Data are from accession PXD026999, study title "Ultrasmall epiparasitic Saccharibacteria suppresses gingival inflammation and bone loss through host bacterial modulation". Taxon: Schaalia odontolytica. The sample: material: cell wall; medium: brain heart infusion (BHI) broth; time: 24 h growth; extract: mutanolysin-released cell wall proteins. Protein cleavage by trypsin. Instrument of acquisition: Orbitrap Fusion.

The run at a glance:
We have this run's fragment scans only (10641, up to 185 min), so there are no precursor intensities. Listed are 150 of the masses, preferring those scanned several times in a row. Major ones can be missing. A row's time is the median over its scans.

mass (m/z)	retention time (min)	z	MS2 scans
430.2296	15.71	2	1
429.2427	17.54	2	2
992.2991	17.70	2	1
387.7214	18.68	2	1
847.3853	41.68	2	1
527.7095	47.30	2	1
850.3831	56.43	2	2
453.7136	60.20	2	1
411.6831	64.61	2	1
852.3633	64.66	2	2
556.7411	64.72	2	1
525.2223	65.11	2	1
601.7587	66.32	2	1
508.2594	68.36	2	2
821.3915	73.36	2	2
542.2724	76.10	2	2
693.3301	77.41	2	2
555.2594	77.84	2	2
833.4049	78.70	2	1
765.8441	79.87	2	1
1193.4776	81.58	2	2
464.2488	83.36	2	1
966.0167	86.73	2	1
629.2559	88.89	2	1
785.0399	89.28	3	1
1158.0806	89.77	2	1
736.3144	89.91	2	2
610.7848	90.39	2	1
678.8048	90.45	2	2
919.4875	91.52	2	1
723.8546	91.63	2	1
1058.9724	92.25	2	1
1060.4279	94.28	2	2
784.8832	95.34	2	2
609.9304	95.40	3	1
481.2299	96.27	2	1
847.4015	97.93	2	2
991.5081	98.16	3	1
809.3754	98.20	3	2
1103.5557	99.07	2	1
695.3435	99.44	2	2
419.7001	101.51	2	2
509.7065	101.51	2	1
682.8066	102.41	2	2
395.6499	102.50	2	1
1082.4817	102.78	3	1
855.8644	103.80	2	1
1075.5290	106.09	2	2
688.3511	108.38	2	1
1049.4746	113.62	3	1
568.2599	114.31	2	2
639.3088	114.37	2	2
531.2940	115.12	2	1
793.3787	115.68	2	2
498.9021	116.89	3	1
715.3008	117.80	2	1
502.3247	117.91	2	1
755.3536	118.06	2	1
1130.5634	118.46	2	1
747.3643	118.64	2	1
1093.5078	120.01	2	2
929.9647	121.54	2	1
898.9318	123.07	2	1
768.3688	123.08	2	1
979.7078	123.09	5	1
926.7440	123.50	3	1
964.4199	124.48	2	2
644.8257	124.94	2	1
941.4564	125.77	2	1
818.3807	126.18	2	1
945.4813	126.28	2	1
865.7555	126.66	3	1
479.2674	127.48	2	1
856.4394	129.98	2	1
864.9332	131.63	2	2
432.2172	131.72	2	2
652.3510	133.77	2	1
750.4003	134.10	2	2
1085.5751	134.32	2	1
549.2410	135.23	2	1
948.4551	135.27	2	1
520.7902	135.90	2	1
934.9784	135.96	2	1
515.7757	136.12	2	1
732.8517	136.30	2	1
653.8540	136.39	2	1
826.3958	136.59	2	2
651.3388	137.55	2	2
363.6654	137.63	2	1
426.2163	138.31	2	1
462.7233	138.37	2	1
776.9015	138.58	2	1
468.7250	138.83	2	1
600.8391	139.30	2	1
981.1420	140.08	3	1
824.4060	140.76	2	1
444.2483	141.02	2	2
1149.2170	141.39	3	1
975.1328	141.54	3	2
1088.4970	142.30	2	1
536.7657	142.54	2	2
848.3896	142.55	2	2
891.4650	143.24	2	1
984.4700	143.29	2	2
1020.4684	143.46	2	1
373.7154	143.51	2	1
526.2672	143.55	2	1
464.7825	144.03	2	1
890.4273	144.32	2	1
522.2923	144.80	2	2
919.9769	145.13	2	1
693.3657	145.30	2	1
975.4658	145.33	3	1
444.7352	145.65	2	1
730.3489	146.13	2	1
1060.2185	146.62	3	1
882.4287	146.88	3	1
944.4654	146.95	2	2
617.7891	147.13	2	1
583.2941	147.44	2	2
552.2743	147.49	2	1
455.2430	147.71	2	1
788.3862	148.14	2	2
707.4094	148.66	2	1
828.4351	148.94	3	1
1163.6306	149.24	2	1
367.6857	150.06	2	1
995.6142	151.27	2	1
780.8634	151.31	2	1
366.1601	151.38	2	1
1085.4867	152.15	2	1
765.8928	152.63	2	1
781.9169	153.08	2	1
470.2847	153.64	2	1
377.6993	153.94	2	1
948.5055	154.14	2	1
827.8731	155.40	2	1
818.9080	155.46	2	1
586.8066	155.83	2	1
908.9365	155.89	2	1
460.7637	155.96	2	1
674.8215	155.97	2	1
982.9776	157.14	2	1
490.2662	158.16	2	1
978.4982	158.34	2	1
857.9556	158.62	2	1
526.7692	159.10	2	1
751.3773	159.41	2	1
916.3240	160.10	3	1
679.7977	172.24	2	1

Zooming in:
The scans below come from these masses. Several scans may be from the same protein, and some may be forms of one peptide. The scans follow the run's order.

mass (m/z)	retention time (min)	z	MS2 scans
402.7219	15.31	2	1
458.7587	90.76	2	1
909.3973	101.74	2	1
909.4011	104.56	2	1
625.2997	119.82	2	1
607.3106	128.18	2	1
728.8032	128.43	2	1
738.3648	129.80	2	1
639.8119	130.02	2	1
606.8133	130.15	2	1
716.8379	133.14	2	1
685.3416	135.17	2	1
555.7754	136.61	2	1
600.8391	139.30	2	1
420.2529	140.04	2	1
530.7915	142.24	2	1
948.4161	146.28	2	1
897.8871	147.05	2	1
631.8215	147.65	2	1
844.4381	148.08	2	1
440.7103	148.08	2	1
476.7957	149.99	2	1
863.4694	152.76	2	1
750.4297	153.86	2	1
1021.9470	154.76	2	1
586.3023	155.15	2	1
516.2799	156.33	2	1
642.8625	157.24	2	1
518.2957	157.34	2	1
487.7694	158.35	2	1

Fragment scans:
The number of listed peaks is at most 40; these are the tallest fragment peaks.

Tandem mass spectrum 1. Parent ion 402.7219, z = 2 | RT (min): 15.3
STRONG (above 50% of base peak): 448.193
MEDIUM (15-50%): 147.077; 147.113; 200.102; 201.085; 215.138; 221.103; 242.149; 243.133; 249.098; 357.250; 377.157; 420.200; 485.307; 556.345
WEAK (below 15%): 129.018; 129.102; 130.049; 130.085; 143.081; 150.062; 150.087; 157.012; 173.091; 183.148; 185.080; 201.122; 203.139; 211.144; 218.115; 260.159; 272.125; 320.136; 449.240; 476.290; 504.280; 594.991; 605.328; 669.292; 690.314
Rank 1: [-17.0265]-QHAGAPIK (98%)
Source protein: Large ribosomal subunit protein uL3 (rplC, A0A0V8RY32)
Fragment matches:
y1 +K: 147.113
y3 +PI: 357.250
y5 +GA: 485.307
y6 +A: 556.345
b2 +[-17.0265]-QH: 249.098
b3 +A: 320.136
b4 +G: 377.157
b5 +A: 448.193
y1-H2O: 129.102
y1-NH3: 130.085
a2: 221.103
a5: 420.200
int PI-CO: 183.148
int AGA: 200.102
int PI: 211.144

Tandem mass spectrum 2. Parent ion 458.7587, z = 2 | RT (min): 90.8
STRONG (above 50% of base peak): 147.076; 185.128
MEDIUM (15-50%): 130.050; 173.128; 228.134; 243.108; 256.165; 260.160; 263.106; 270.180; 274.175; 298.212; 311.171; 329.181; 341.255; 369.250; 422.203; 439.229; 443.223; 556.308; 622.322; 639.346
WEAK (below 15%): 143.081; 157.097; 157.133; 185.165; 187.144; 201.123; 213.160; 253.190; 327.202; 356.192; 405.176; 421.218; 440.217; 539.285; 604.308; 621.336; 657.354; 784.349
Rank 1: TVQNLTIQ (99%)
Source protein: Large ribosomal subunit protein uL3 (rplC, A0A0V8RY32)
Fragment matches:
y1 +Q: 147.076
y2 +I: 260.160
b2 +TV: 201.123
b3 +Q: 329.181
b4 +N: 443.223
b5 +L: 556.308
b6 +T: 657.354
y1-NH3: 130.050
b3-H2O: 311.171
b5-NH3: 539.285
b6-H2O: 639.346
a2: 173.128
int QNL: 356.192

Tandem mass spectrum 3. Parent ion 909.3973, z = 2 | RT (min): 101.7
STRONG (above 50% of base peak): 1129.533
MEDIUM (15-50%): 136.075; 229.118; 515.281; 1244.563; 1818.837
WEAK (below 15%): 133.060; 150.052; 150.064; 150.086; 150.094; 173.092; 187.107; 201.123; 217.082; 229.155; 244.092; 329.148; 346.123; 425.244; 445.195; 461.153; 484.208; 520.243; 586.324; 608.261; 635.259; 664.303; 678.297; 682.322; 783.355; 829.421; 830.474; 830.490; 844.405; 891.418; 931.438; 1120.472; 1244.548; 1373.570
Rank 1: VESEEDPTSEEAPAAEK (99%)
Source protein: AI-2E family transporter (APY09_00395, A0A0V8RXS5)
Fragment matches:
y5: 515.281
y6 +A: 586.324
y8 +EE: 844.405
y9 +S: 931.438
y11 +PT: 1129.533
y12 +D: 1244.563
b2 +VE: 229.118
b4 +SE: 445.195
y13-H2O++: 678.297
a2: 201.123
int ES: 217.082
int ESE: 346.123
int SEED: 461.153

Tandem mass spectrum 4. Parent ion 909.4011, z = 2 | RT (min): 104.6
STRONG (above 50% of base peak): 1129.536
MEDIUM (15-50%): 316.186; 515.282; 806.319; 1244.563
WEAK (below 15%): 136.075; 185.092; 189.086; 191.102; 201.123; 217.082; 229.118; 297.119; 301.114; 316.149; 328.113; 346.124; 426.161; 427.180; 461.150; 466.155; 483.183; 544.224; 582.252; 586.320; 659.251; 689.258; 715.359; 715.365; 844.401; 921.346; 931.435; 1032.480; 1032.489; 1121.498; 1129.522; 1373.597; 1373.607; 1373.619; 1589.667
The same precursor as scan 3, but 3 min later. Shared peaks include that scan's b2, y5, y6, y8, y9, y11 and y12.
Rank 1: VESEEDPTSEEAPAAEK (99%)
Source protein: AI-2E family transporter (APY09_00395, A0A0V8RXS5)
Fragment matches:
y5: 515.282
y6 +A: 586.320
y7 +E: 715.365
y8 +E: 844.401
y9 +S: 931.435
y10 +T: 1032.480
y11 +P: 1129.536
y12 +D: 1244.563
y13 +E: 1373.607
y15 +SE: 1589.667
b2 +VE: 229.118
b3 +S: 316.149
b6 +EED: 689.258
b4-H2O: 427.180
a2: 201.123
int TS: 189.086
int ES: 217.082
int ESE-H2O: 328.113
int ESE: 346.124
int SEED: 461.150
int PTSEE: 544.224

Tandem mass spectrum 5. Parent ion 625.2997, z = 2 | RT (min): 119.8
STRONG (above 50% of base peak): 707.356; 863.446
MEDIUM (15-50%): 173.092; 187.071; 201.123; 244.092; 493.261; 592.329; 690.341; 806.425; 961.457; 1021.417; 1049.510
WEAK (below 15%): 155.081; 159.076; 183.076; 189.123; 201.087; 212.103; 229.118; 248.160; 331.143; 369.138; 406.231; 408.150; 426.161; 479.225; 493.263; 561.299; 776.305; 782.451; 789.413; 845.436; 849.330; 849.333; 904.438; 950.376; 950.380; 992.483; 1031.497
Rank 1: EAGEGVDVSGTTK (99%)
Source protein: Large ribosomal subunit protein uL3 (rplC, A0A0V8RY32)
Fragment matches:
y2 +TK: 248.160
y4 +GT: 406.231
y5 +S: 493.261
y6 +V: 592.329
y7 +D: 707.356
y8 +V: 806.425
y9 +G: 863.446
y10 +E: 992.483
y11 +G: 1049.510
b2 +EA: 201.087
y9-H2O: 845.436
y11-H2O: 1031.497
b2-H2O: 183.076
b4-H2O: 369.138
b5-H2O: 426.161
a2: 173.092
int GT: 159.076
int GE: 187.071
int GEG: 244.092

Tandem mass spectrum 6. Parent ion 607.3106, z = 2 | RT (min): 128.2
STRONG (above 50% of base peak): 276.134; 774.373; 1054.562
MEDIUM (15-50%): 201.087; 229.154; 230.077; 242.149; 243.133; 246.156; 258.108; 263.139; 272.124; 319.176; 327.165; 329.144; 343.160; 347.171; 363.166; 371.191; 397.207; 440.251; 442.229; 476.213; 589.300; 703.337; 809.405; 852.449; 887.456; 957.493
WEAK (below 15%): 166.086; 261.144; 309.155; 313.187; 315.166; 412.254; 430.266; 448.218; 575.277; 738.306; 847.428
Rank 1: none found

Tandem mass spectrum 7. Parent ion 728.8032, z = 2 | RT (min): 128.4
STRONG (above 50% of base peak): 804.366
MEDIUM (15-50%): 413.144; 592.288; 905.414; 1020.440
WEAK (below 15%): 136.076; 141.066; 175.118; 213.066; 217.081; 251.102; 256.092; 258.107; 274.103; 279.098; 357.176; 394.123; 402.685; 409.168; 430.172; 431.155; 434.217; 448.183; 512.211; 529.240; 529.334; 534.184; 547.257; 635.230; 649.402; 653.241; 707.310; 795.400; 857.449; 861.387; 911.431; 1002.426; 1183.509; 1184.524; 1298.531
Rank 1: GTDYDTPDGTC[+57.0215]VR (99%)
Source protein: UDP-glucose 4-epimerase (APY09_00195, A0A0V8RXN7)
Fragment matches:
y1 +R: 175.118
y3 +C[+57.0215]V: 434.217
y5 +GT: 592.288
y6 +D: 707.310
y7 +P: 804.366
y7++: 402.685
y8 +T: 905.414
y9 +D: 1020.440
y10 +Y: 1183.509
y11 +D: 1298.531
b3 +GTD: 274.103
b6 +YDT: 653.241
y9-H2O: 1002.426
b2-H2O: 141.066
b3-H2O: 256.092
b5-H2O: 534.184
b6-H2O: 635.230
int TD: 217.081
int DY-CO: 251.102
int DY: 279.098
int DYD: 394.123
imm. Y: 136.076

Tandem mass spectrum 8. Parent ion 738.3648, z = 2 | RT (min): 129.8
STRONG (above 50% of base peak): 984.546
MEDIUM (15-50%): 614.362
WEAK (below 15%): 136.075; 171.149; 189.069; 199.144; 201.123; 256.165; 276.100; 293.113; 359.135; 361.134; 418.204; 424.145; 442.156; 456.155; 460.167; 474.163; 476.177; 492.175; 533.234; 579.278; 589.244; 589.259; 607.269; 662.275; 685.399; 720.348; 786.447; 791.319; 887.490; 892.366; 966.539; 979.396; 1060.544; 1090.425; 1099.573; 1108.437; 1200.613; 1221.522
Rank 1: MGSTDPTTAPAGTIR (99%)
Source protein: Nucleoside diphosphate kinase (ndkA, A0A0V8RRB2)
Fragment matches:
y6: 614.362
y7 +A: 685.399
y8 +T: 786.447
y9 +T: 887.490
y10 +P: 984.546
y11 +D: 1099.573
y12 +T: 1200.613
b2 +MG: 189.069
b3 +S: 276.100
b5 +TD: 492.175
b8 +PTT: 791.319
y10-H2O: 966.539
b4-H2O: 359.135
b5-H2O: 474.163
int GSTD: 361.134

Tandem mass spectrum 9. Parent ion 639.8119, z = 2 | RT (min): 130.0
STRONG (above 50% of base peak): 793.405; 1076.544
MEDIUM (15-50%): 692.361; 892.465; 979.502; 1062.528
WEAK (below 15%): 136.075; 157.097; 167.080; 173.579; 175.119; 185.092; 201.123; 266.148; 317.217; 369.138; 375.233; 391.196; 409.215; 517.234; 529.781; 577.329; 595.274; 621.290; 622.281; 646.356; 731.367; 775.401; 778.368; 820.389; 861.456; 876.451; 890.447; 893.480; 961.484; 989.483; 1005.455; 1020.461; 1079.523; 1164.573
Rank 1: SDPSVTDTSTLR (99%)
Source protein: Chaperone HscA (APY09_07805, A0A0V8RQG3)
Fragment matches:
y1 +R: 175.119
y5: 577.329
y6 +D: 692.361
y7 +T: 793.405
y8 +V: 892.465
y9 +S: 979.502
y10 +P: 1076.544
y7-H2O: 775.401
y9-H2O: 961.484
y10-H2O++: 529.781
b4-H2O: 369.138
int PS-CO: 157.097
int PS-H2O: 167.080
int PS: 185.092
int VT: 201.123

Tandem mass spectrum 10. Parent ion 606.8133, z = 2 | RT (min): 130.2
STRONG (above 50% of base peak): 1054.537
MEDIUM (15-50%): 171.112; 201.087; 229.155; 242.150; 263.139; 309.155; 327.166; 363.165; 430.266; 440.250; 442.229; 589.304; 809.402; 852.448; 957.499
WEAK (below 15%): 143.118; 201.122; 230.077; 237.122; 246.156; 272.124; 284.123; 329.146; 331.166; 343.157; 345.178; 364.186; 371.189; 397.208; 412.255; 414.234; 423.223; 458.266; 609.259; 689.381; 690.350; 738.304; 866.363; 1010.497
Rank 1: GTPPAVVETDAR (75%)
Source protein: Bacterial SCP orthologue domain-containing protein (APY09_01635, A0A0V8RYI4), if the peptide is right
Fragment matches:
y2 +AR: 246.156
y9: 957.499
b9: 852.448

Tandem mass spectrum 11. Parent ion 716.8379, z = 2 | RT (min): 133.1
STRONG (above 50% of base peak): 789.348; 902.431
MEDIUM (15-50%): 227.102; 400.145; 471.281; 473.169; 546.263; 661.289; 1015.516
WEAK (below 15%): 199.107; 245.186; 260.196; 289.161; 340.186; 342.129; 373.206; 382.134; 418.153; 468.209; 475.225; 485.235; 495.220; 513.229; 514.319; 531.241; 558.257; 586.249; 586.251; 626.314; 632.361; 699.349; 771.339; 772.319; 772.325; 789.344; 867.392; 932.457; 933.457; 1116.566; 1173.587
Rank 1: DGSGTIIQDAGEGGR (99%)
Source protein: Electron transfer flavoprotein subunit beta (APY09_06725, A0A0V8RST6)
Fragment matches:
y3 +GGR: 289.161
y5 +GE: 475.225
y6 +A: 546.263
y7 +D: 661.289
y8 +Q: 789.348
y9 +I: 902.431
y10 +I: 1015.516
y11 +T: 1116.566
y12 +G: 1173.587
b5: 418.153
b6 +I: 531.241
y8-H2O: 771.339
y8-NH3: 772.325
b5-H2O: 400.145
b6-H2O: 513.229
b7-H2O: 626.314

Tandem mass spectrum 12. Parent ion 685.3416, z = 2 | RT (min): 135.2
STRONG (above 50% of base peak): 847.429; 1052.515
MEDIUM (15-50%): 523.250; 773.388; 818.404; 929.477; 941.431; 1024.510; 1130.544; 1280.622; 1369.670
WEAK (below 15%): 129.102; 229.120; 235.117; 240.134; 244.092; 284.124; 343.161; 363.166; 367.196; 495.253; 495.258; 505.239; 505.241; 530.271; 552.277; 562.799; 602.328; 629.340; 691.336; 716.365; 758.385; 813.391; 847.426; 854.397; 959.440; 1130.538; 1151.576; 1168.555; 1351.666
Rank 1: [-17.0265]-QKPGEPPTPHVEA (99%)
Source protein: AI-2E family transporter (APY09_00395, A0A0V8RXS5)
Fragment matches:
y5: 552.277
y8 +PPT: 847.429
y11 +PGE: 1130.544
b2 +[-17.0265]-QK: 240.134
b5 +PGE: 523.250
b8 +PPT: 818.404
b10 +PH: 1052.515
b11 +V: 1151.576
b12 +E: 1280.622
b5-H2O: 505.241
a5: 495.253
prec: 1369.670
int VE: 229.120
int PH: 235.117
int PGE: 284.124
int PPTPH: 530.271
int PPTPHV: 629.340

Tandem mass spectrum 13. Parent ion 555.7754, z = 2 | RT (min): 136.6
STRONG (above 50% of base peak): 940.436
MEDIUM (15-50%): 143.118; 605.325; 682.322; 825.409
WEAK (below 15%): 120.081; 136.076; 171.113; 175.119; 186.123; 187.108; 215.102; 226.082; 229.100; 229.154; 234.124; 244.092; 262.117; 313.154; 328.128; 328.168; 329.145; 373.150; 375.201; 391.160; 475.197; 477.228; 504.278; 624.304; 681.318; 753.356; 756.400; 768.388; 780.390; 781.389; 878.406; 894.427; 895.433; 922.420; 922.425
Rank 1: AVDGYTETVR (99%)
Source protein: Electron transfer flavoprotein subunit beta (APY09_06725, A0A0V8RST6)
Fragment matches:
y1 +R: 175.119
y4 +ETV: 504.278
y5 +T: 605.325
y6 +Y: 768.388
y7 +G: 825.409
y8 +D: 940.436
b2 +AV: 171.113
y8-H2O: 922.425
a2: 143.118
int VD-CO: 187.108
int VD: 215.102
imm. Y: 136.076

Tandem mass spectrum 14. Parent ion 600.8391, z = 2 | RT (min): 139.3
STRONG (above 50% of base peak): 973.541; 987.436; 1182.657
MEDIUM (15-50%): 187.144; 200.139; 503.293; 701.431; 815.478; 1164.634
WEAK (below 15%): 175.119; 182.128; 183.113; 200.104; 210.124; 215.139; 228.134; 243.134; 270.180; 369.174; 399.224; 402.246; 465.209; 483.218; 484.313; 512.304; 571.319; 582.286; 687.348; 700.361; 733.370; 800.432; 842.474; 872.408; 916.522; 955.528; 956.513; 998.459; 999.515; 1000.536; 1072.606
Rank 1: QVGTNVVTQVR (99%)
Source protein: Large ribosomal subunit protein uL3 (rplC, A0A0V8RY32)
Fragment matches:
y1 +R: 175.119
y3 +QV: 402.246
y4 +T: 503.293
y6 +VV: 701.431
y7 +N: 815.478
y8 +T: 916.522
y9 +G: 973.541
y10 +V: 1072.606
b2 +QV: 228.134
y9-H2O: 955.528
y9-NH3: 956.513
b2-H2O: 210.124
b4-NH3: 369.174
b5-NH3: 483.218
b6-NH3: 582.286
a2: 200.139

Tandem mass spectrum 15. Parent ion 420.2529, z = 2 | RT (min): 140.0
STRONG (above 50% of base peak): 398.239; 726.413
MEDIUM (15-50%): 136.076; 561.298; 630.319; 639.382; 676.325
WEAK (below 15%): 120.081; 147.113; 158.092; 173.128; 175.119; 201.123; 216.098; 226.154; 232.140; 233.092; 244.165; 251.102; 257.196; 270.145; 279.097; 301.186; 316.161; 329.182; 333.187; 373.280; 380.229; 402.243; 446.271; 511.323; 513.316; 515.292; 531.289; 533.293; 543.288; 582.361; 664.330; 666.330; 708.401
Rank 1: ISGAIPGPK (99%)
Source protein: Large ribosomal subunit protein uL3 (rplC, A0A0V8RY32)
Fragment matches:
y1 +K: 147.113
y2 +P: 244.165
y3 +G: 301.186
y4 +P: 398.239
y5 +I: 511.323
y6 +A: 582.361
y7 +G: 639.382
y8 +S: 726.413
b2 +IS: 201.123
b4 +GA: 329.182
y2-H2O: 226.154
y4-H2O: 380.229
y8-H2O: 708.401
a2: 173.128
int SGA: 216.098

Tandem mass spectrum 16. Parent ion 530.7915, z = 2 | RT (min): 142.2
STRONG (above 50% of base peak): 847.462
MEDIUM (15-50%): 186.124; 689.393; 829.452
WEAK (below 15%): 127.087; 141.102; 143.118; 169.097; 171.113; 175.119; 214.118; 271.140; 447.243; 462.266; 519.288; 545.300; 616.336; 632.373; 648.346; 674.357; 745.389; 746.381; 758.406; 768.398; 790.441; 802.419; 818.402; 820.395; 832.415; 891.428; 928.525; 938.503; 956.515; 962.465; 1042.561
Rank 1: NVGTGLGTSVR (99%)
Source protein: UDP-glucose 4-epimerase (APY09_00195, A0A0V8RXN7)
Fragment matches:
y1 +R: 175.119
y4 +TSV: 462.266
y5 +G: 519.288
y6 +L: 632.373
y7 +G: 689.393
y8 +T: 790.441
y9 +G: 847.462
b2 +NV: 214.118
b3 +G: 271.140
y9-H2O: 829.452
y10-H2O: 928.525
a2: 186.124
int GL-CO: 143.118
int GL: 171.113

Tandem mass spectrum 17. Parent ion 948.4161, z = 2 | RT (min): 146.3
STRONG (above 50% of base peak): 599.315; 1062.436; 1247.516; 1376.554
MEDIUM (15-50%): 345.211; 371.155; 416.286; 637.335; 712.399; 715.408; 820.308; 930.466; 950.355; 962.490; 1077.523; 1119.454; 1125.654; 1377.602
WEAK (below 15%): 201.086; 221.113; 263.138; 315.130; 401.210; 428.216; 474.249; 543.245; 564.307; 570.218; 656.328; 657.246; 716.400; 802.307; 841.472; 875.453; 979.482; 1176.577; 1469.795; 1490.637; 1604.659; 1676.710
Rank 1: TSEHDSYELGQELDATT (99%)
Source protein: Large ribosomal subunit protein uL3 (rplC, A0A0V8RY32)
Fragment matches:
y2 +TT: 221.113
b5: 570.218
b6 +S: 657.246
b7 +Y: 820.308
b9 +EL: 1062.436
b10 +G: 1119.454
b11 +Q: 1247.516
b12 +E: 1376.554
b14 +LD: 1604.659
int GQE: 315.130
int ELGQ: 428.216

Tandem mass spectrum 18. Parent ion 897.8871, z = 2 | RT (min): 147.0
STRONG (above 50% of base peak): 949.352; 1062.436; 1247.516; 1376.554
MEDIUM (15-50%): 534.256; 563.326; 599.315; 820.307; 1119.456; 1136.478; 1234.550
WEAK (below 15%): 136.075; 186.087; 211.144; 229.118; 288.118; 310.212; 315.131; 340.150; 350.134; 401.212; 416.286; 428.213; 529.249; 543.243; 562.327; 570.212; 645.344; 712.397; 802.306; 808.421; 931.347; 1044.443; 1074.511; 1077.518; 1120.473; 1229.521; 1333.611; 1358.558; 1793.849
Against scan 17, this peptide measures about 101.06 Da lighter. Recurring here: that scan's b5, b7, b9, b10, b11 and b12.
Rank 1: TSEHDSYELGQELDAT (90%)
Source protein: Large ribosomal subunit protein uL3 (rplC, A0A0V8RY32)
Fragment matches:
b5: 570.212
b7 +SY: 820.307
b8 +E: 949.352
b9 +L: 1062.436
b10 +G: 1119.456
b11 +Q: 1247.516
b12 +E: 1376.554
y3-H2O: 288.118
b7-H2O: 802.306
b8-H2O: 931.347
b12-H2O: 1358.558
int GQ: 186.087
int LD: 229.118
int GQE: 315.131
int ELGQ: 428.213
imm. Y: 136.075

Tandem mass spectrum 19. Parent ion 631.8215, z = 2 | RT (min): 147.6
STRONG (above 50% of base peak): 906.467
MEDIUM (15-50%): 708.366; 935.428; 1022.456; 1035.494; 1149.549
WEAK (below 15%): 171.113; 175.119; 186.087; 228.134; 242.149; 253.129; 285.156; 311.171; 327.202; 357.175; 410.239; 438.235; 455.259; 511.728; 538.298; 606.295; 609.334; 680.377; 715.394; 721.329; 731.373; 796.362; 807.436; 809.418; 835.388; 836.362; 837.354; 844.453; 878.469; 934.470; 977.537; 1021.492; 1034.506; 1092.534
Rank 1: IGADPEAAYTVR (99%)
Source protein: Chaperone HscA (APY09_07805, A0A0V8RQG3)
Fragment matches:
y1 +R: 175.119
y4 +YTV: 538.298
y5 +A: 609.334
y6 +A: 680.377
y7 +E: 809.418
y8 +P: 906.467
y9 +D: 1021.492
y10 +A: 1092.534
y11 +G: 1149.549
b2 +IG: 171.113
b3 +A: 242.149
b4 +D: 357.175

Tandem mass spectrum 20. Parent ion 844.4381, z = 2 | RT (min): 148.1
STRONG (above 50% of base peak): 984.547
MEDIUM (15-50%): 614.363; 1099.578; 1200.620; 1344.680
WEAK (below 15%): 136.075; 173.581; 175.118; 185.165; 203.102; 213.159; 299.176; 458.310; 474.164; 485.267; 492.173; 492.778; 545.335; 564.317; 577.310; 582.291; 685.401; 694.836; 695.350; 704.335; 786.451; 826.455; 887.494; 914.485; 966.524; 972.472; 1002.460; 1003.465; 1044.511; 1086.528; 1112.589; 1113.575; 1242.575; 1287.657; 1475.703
Compared with scan 8, the neutral mass is about 212.15 Da heavier. Shared peaks include scan 8's y6, y7, y8, y9, y10, y11 and y12. Moved by the same mass: that scan's b5 to 704.335 (b7 here), b8 to 1003.465 (b10 here).
Rank 1: VLMGSTDPTTAPAGTIR (99%)
Source protein: Nucleoside diphosphate kinase (ndkA, A0A0V8RRB2)
Fragment matches:
y1 +R: 175.118
y6: 614.363
y7 +A: 685.401
y8 +T: 786.451
y9 +T: 887.494
y10 +P: 984.547
y10++: 492.778
y11 +D: 1099.578
y12 +T: 1200.620
y13 +S: 1287.657
y14 +G: 1344.680
y15 +M: 1475.703
b2 +VL: 213.159
b7: 704.335
b10 +PTT: 1003.465
y10-H2O: 966.524
a2: 185.165
int TT: 203.102

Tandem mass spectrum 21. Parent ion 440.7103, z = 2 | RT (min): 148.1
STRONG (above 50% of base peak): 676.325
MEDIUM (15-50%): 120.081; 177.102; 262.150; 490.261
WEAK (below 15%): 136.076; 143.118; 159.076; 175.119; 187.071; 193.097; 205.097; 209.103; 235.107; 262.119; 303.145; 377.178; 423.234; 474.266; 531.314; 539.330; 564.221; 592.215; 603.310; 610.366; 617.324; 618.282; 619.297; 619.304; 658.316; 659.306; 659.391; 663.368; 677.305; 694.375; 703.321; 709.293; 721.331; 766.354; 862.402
Rank 1: GFGEIDSR (99%)
Source protein: Large ribosomal subunit protein uL3 (rplC, A0A0V8RY32)
Fragment matches:
y1 +R: 175.119
y2 +S: 262.150
y3 +D: 377.178
y4 +I: 490.261
y5 +E: 619.304
y6 +G: 676.325
b2 +GF: 205.097
b3 +G: 262.119
y6-H2O: 658.316
a2: 177.102
int GE-CO: 159.076
int GE: 187.071
imm. F: 120.081

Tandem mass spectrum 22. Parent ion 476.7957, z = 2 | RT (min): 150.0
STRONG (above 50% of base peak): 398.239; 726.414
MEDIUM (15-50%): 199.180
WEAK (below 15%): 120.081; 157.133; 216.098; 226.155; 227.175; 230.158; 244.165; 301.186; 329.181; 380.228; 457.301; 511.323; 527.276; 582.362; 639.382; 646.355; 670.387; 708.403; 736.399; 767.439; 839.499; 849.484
Compared with scan 15, the neutral mass is about 113.09 Da heavier. The peaks in common include scan 15's y2, y3, y4, y5, y6, y7 and y8.
Rank 1: LISGAIPGPK (99%)
Source protein: Large ribosomal subunit protein uL3 (rplC, A0A0V8RY32)
Fragment matches:
y2 +PK: 244.165
y3 +G: 301.186
y4 +P: 398.239
y5 +I: 511.323
y6 +A: 582.362
y7 +G: 639.382
y8 +S: 726.414
y9 +I: 839.499
b2 +LI: 227.175
y2-H2O: 226.155
y4-H2O: 380.228
y8-H2O: 708.403
a2: 199.180
int SGA: 216.098
int ISGA: 329.181

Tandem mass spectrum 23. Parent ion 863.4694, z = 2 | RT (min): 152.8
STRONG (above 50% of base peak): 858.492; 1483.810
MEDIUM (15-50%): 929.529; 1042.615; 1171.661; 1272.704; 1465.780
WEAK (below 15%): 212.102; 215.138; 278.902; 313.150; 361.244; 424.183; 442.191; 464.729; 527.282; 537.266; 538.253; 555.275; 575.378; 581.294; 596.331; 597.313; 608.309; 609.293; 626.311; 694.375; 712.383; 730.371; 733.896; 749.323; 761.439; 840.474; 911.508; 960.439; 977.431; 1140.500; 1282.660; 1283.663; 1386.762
Rank 1: LEPNTELAPGETLTIK (99%)
Source protein: Chaperone HscA (APY09_07805, A0A0V8RQG3)
Fragment matches:
y3 +TIK: 361.244
y5 +TL: 575.378
y7 +GE: 761.439
y8 +P: 858.492
y9 +A: 929.529
y10 +L: 1042.615
y11 +E: 1171.661
y12 +T: 1272.704
y13 +N: 1386.762
y14 +P: 1483.810
b5: 555.275
y8-H2O: 840.474
y9-H2O: 911.508
y14-H2O: 1465.780
y14-NH3++: 733.896
b5-H2O: 537.266
b5-NH3: 538.253
a2: 215.138
a5: 527.282
int PN: 212.102
int PNT: 313.150
int EPNT: 442.191
int PNTELA: 626.311

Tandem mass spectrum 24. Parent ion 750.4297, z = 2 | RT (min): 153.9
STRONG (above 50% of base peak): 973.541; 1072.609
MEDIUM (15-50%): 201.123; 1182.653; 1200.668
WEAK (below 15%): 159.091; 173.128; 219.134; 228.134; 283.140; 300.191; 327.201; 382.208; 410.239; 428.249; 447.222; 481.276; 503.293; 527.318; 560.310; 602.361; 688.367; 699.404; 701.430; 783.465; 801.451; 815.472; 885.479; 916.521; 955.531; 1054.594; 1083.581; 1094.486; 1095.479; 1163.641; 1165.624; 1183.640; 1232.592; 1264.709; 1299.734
Compared with scan 14, the neutral mass is about 299.18 Da heavier. The peaks in common include that scan's y4, y6, y7, y8, y9 and y10. Shifted by that mass: that scan's b2 to 527.318 (b5 here).
Rank 1: TVVQVGTNVVTQVR (99%)
Source protein: Large ribosomal subunit protein uL3 (rplC, A0A0V8RY32)
Fragment matches:
y4: 503.293
y5 +V: 602.361
y6 +V: 701.430
y7 +N: 815.472
y8 +T: 916.521
y9 +G: 973.541
y10 +V: 1072.609
y11 +Q: 1200.668
y12 +V: 1299.734
b2 +TV: 201.123
b3 +V: 300.191
b4 +Q: 428.249
b5 +V: 527.318
y9-H2O: 955.531
y10-H2O: 1054.594
y11-H2O: 1182.653
y11-NH3: 1183.640
b4-H2O: 410.239
a2: 173.128
int VQ: 228.134
int VVQ: 327.201

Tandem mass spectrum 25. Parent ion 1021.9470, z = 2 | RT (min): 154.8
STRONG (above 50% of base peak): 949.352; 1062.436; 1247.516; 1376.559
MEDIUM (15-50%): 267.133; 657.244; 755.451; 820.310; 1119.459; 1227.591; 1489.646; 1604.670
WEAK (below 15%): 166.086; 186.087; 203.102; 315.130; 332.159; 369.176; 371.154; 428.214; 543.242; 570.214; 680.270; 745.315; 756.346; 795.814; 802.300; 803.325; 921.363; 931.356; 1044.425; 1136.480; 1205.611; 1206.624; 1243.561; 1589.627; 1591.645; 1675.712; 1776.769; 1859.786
Against scan 17, the neutral mass is about 147.06 Da heavier. Shared peaks include that scan's b5, b6, b7, b9, b10, b11, b12 and b14.
Rank 1: TSEHDSYELGQELDATTF (99%)
Source protein: Large ribosomal subunit protein uL3 (rplC, A0A0V8RY32)
Fragment matches:
y1 +F: 166.086
y2 +T: 267.133
b5: 570.214
b6 +S: 657.244
b7 +Y: 820.310
b8 +E: 949.352
b9 +L: 1062.436
b10 +G: 1119.459
b11 +Q: 1247.516
b12 +E: 1376.559
b13 +L: 1489.646
b14 +D: 1604.670
b15 +A: 1675.712
b16 +T: 1776.769
b7-H2O: 802.300
b9-H2O: 1044.425
b12-NH3++: 680.270
b17-H2O: 1859.786
a8: 921.363
int GQ: 186.087
int TT: 203.102
int GQE: 315.130
int ELGQ: 428.214

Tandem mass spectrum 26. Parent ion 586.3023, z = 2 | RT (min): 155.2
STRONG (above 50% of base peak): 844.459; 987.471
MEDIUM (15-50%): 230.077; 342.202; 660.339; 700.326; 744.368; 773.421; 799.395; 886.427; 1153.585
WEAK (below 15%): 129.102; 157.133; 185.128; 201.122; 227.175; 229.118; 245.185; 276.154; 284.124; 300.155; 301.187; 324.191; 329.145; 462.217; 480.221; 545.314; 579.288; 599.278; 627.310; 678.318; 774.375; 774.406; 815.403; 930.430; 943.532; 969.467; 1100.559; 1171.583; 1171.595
Rank 1: ALTSVTHGEEK (99%)
Source protein: Electron transfer flavoprotein subunit beta (APY09_06725, A0A0V8RST6)
Fragment matches:
y2 +EK: 276.154
y4 +GE: 462.217
y5 +H: 599.278
y6 +T: 700.326
y7 +V: 799.395
y8 +S: 886.427
y9 +T: 987.471
y10 +L: 1100.559
b2 +AL: 185.128
y1-H2O: 129.102
y9-H2O: 969.467
a2: 157.133
prec: 1171.595
int VT: 201.122

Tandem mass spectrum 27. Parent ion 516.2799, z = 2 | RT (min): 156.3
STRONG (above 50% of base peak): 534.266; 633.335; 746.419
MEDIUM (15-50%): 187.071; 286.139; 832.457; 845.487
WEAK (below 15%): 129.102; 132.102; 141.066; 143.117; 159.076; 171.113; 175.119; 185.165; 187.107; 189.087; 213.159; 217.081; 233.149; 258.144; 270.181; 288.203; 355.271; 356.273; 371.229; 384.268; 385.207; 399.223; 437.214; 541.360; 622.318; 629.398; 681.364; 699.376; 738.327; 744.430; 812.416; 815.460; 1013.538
Rank 1: GEVIVPFDR (99%)
Source protein: Chaperone HscA (APY09_07805, A0A0V8RQG3)
Fragment matches:
y1 +R: 175.119
y3 +FD: 437.214
y4 +P: 534.266
y5 +V: 633.335
y6 +I: 746.419
y7 +V: 845.487
b2 +GE: 187.071
b3 +V: 286.139
b4 +I: 399.223
a2: 159.076
a3: 258.144
a4: 371.229
int VI-CO: 185.165
int VI: 213.159

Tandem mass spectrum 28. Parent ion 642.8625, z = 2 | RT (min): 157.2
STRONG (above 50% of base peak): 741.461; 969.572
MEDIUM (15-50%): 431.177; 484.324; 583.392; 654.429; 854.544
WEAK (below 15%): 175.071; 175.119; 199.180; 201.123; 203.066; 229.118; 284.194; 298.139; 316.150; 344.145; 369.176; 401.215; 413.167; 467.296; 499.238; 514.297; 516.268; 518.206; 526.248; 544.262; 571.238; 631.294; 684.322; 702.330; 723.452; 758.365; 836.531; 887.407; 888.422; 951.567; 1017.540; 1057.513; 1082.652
Rank 1: SDIDLSAVPVIR (99%)
Source protein: Chaperone HscA (APY09_07805, A0A0V8RQG3)
Fragment matches:
y1 +R: 175.119
y4 +PVI: 484.324
y5 +V: 583.392
y6 +A: 654.429
y7 +S: 741.461
y8 +L: 854.544
y9 +D: 969.572
y10 +I: 1082.652
b2 +SD: 203.066
b3 +I: 316.150
b4 +D: 431.177
b5 +L: 544.262
b6 +S: 631.294
b7 +A: 702.330
y4-NH3: 467.296
y7-H2O: 723.452
y8-H2O: 836.531
y9-H2O: 951.567
b3-H2O: 298.139
b4-H2O: 413.167
b5-H2O: 526.248
b7-H2O: 684.322
a2: 175.071
a5: 516.268
int LS: 201.123
int DI: 229.118
int DID: 344.145

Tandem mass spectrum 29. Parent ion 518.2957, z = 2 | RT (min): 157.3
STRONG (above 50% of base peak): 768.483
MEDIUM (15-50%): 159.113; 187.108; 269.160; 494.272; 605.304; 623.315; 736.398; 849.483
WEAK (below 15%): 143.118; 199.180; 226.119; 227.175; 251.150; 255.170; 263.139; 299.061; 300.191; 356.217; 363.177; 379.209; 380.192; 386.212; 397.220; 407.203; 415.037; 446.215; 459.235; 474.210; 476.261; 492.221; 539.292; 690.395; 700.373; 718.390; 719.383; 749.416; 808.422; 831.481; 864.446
Rank 1: SVLLEPQHL (99%)
Source protein: Nucleoside diphosphate kinase (ndkA, A0A0V8RRB2)
Fragment matches:
y2 +HL: 269.160
y3 +Q: 397.220
y4 +P: 494.272
y5 +E: 623.315
y6 +L: 736.398
y7 +L: 849.483
b2 +SV: 187.108
b3 +L: 300.191
y2-H2O: 251.150
y3-H2O: 379.209
y3-NH3: 380.192
y4-H2O: 476.261
y5-H2O: 605.304
y6-H2O: 718.390
b7-H2O: 749.416
a2: 159.113
int LL-CO: 199.180
int PQ: 226.119
int LL: 227.175
int LLE: 356.217
int PQH: 363.177
int EPQH: 492.221

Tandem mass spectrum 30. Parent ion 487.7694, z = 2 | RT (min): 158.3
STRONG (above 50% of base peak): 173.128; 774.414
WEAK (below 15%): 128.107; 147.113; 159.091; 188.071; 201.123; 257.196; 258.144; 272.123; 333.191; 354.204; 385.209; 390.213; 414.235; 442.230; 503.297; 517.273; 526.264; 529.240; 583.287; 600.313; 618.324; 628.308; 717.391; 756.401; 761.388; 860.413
Rank 1: SIGVDLGWK (99%)
Source protein: UDP-glucose 4-epimerase (APY09_00195, A0A0V8RXN7)
Fragment matches:
y1 +K: 147.113
y2 +W: 333.191
y3 +G: 390.213
y4 +L: 503.297
y5 +D: 618.324
y6 +V: 717.391
y7 +G: 774.414
b2 +SI: 201.123
b3 +G: 258.144
y5-H2O: 600.313
y7-H2O: 756.401
a2: 173.128
int GVD: 272.123
int IGVD: 385.209
imm. W: 159.091

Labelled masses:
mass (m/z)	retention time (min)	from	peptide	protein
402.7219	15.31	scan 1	[-17.0265]-QHAGAPIK	rplC
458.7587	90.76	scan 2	TVQNLTIQ	rplC
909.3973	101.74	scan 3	VESEEDPTSEEAPAAEK	AI-2E family transporter (A0A0V8RXS5)
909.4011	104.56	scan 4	VESEEDPTSEEAPAAEK	AI-2E family transporter (A0A0V8RXS5)
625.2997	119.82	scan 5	EAGEGVDVSGTTK	rplC
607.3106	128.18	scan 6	unknown	-
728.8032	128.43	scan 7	GTDYDTPDGTC[+57.0215]VR	UDP-glucose 4-epimerase (A0A0V8RXN7)
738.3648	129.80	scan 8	MGSTDPTTAPAGTIR	ndkA
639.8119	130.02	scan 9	SDPSVTDTSTLR	Chaperone HscA (A0A0V8RQG3)
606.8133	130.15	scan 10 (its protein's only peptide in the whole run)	GTPPAVVETDAR (uncertain)	Bacterial SCP orthologue domain-containing protein (A0A0V8RYI4), if the peptide is right (rests on one peptide)
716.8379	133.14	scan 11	DGSGTIIQDAGEGGR	Electron transfer flavoprotein subunit beta (A0A0V8RST6)
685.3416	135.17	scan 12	[-17.0265]-QKPGEPPTPHVEA	AI-2E family transporter (A0A0V8RXS5)
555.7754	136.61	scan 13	AVDGYTETVR	Electron transfer flavoprotein subunit beta (A0A0V8RST6)
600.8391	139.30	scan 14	QVGTNVVTQVR	rplC
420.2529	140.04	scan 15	ISGAIPGPK	rplC
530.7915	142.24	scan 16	NVGTGLGTSVR	UDP-glucose 4-epimerase (A0A0V8RXN7)
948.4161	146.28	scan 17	TSEHDSYELGQELDATT	rplC
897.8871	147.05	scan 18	TSEHDSYELGQELDAT	rplC
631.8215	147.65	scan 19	IGADPEAAYTVR	Chaperone HscA (A0A0V8RQG3)
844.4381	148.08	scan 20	VLMGSTDPTTAPAGTIR	ndkA
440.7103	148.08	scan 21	GFGEIDSR	rplC
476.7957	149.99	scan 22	LISGAIPGPK	rplC
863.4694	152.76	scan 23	LEPNTELAPGETLTIK	Chaperone HscA (A0A0V8RQG3)
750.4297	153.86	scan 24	TVVQVGTNVVTQVR	rplC
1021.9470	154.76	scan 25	TSEHDSYELGQELDATTF	rplC
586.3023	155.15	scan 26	ALTSVTHGEEK	Electron transfer flavoprotein subunit beta (A0A0V8RST6)
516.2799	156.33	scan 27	GEVIVPFDR	Chaperone HscA (A0A0V8RQG3)
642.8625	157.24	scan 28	SDIDLSAVPVIR	Chaperone HscA (A0A0V8RQG3)
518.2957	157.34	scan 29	SVLLEPQHL	ndkA
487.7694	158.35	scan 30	SIGVDLGWK	UDP-glucose 4-epimerase (A0A0V8RXN7)

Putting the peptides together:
- Scans 1, 2, 5, 14, 15, 17, 18, 21, 22, 24 and 25: 11 peptides of Large ribosomal subunit protein uL3 (rplC, A0A0V8RY32). These scans cover residues 6-13, 36-49, 62-69, 95-125, 182-189 and 199-208 of its 221 residues.
- Scans 3, 4 and 12: 2 peptides of AI-2E family transporter (APY09_00395, A0A0V8RXS5). These scans cover residues 465-494 of its 494 residues.
- Scans 7, 16 and 30: 3 peptides of UDP-glucose 4-epimerase (APY09_00195, A0A0V8RXN7). These scans cover residues 207-219, 250-260 and 295-303 of its 331 residues.
- Scans 8, 20 and 29: 3 peptides of Nucleoside diphosphate kinase (ndkA, A0A0V8RRB2). These scans cover residues 5-13 and 103-119 of its 156 residues.
- Scans 9, 19, 23, 27 and 28: 5 peptides of Chaperone HscA (APY09_07805, A0A0V8RQG3). These scans cover residues 74-85, 356-367, 392-407, 441-449 and 454-465 of its 504 residues.
- Scans 11, 13 and 26: 3 peptides of Electron transfer flavoprotein subunit beta (APY09_06725, A0A0V8RST6). These scans cover residues 166-175, 229-239 and 242-256 of its 267 residues.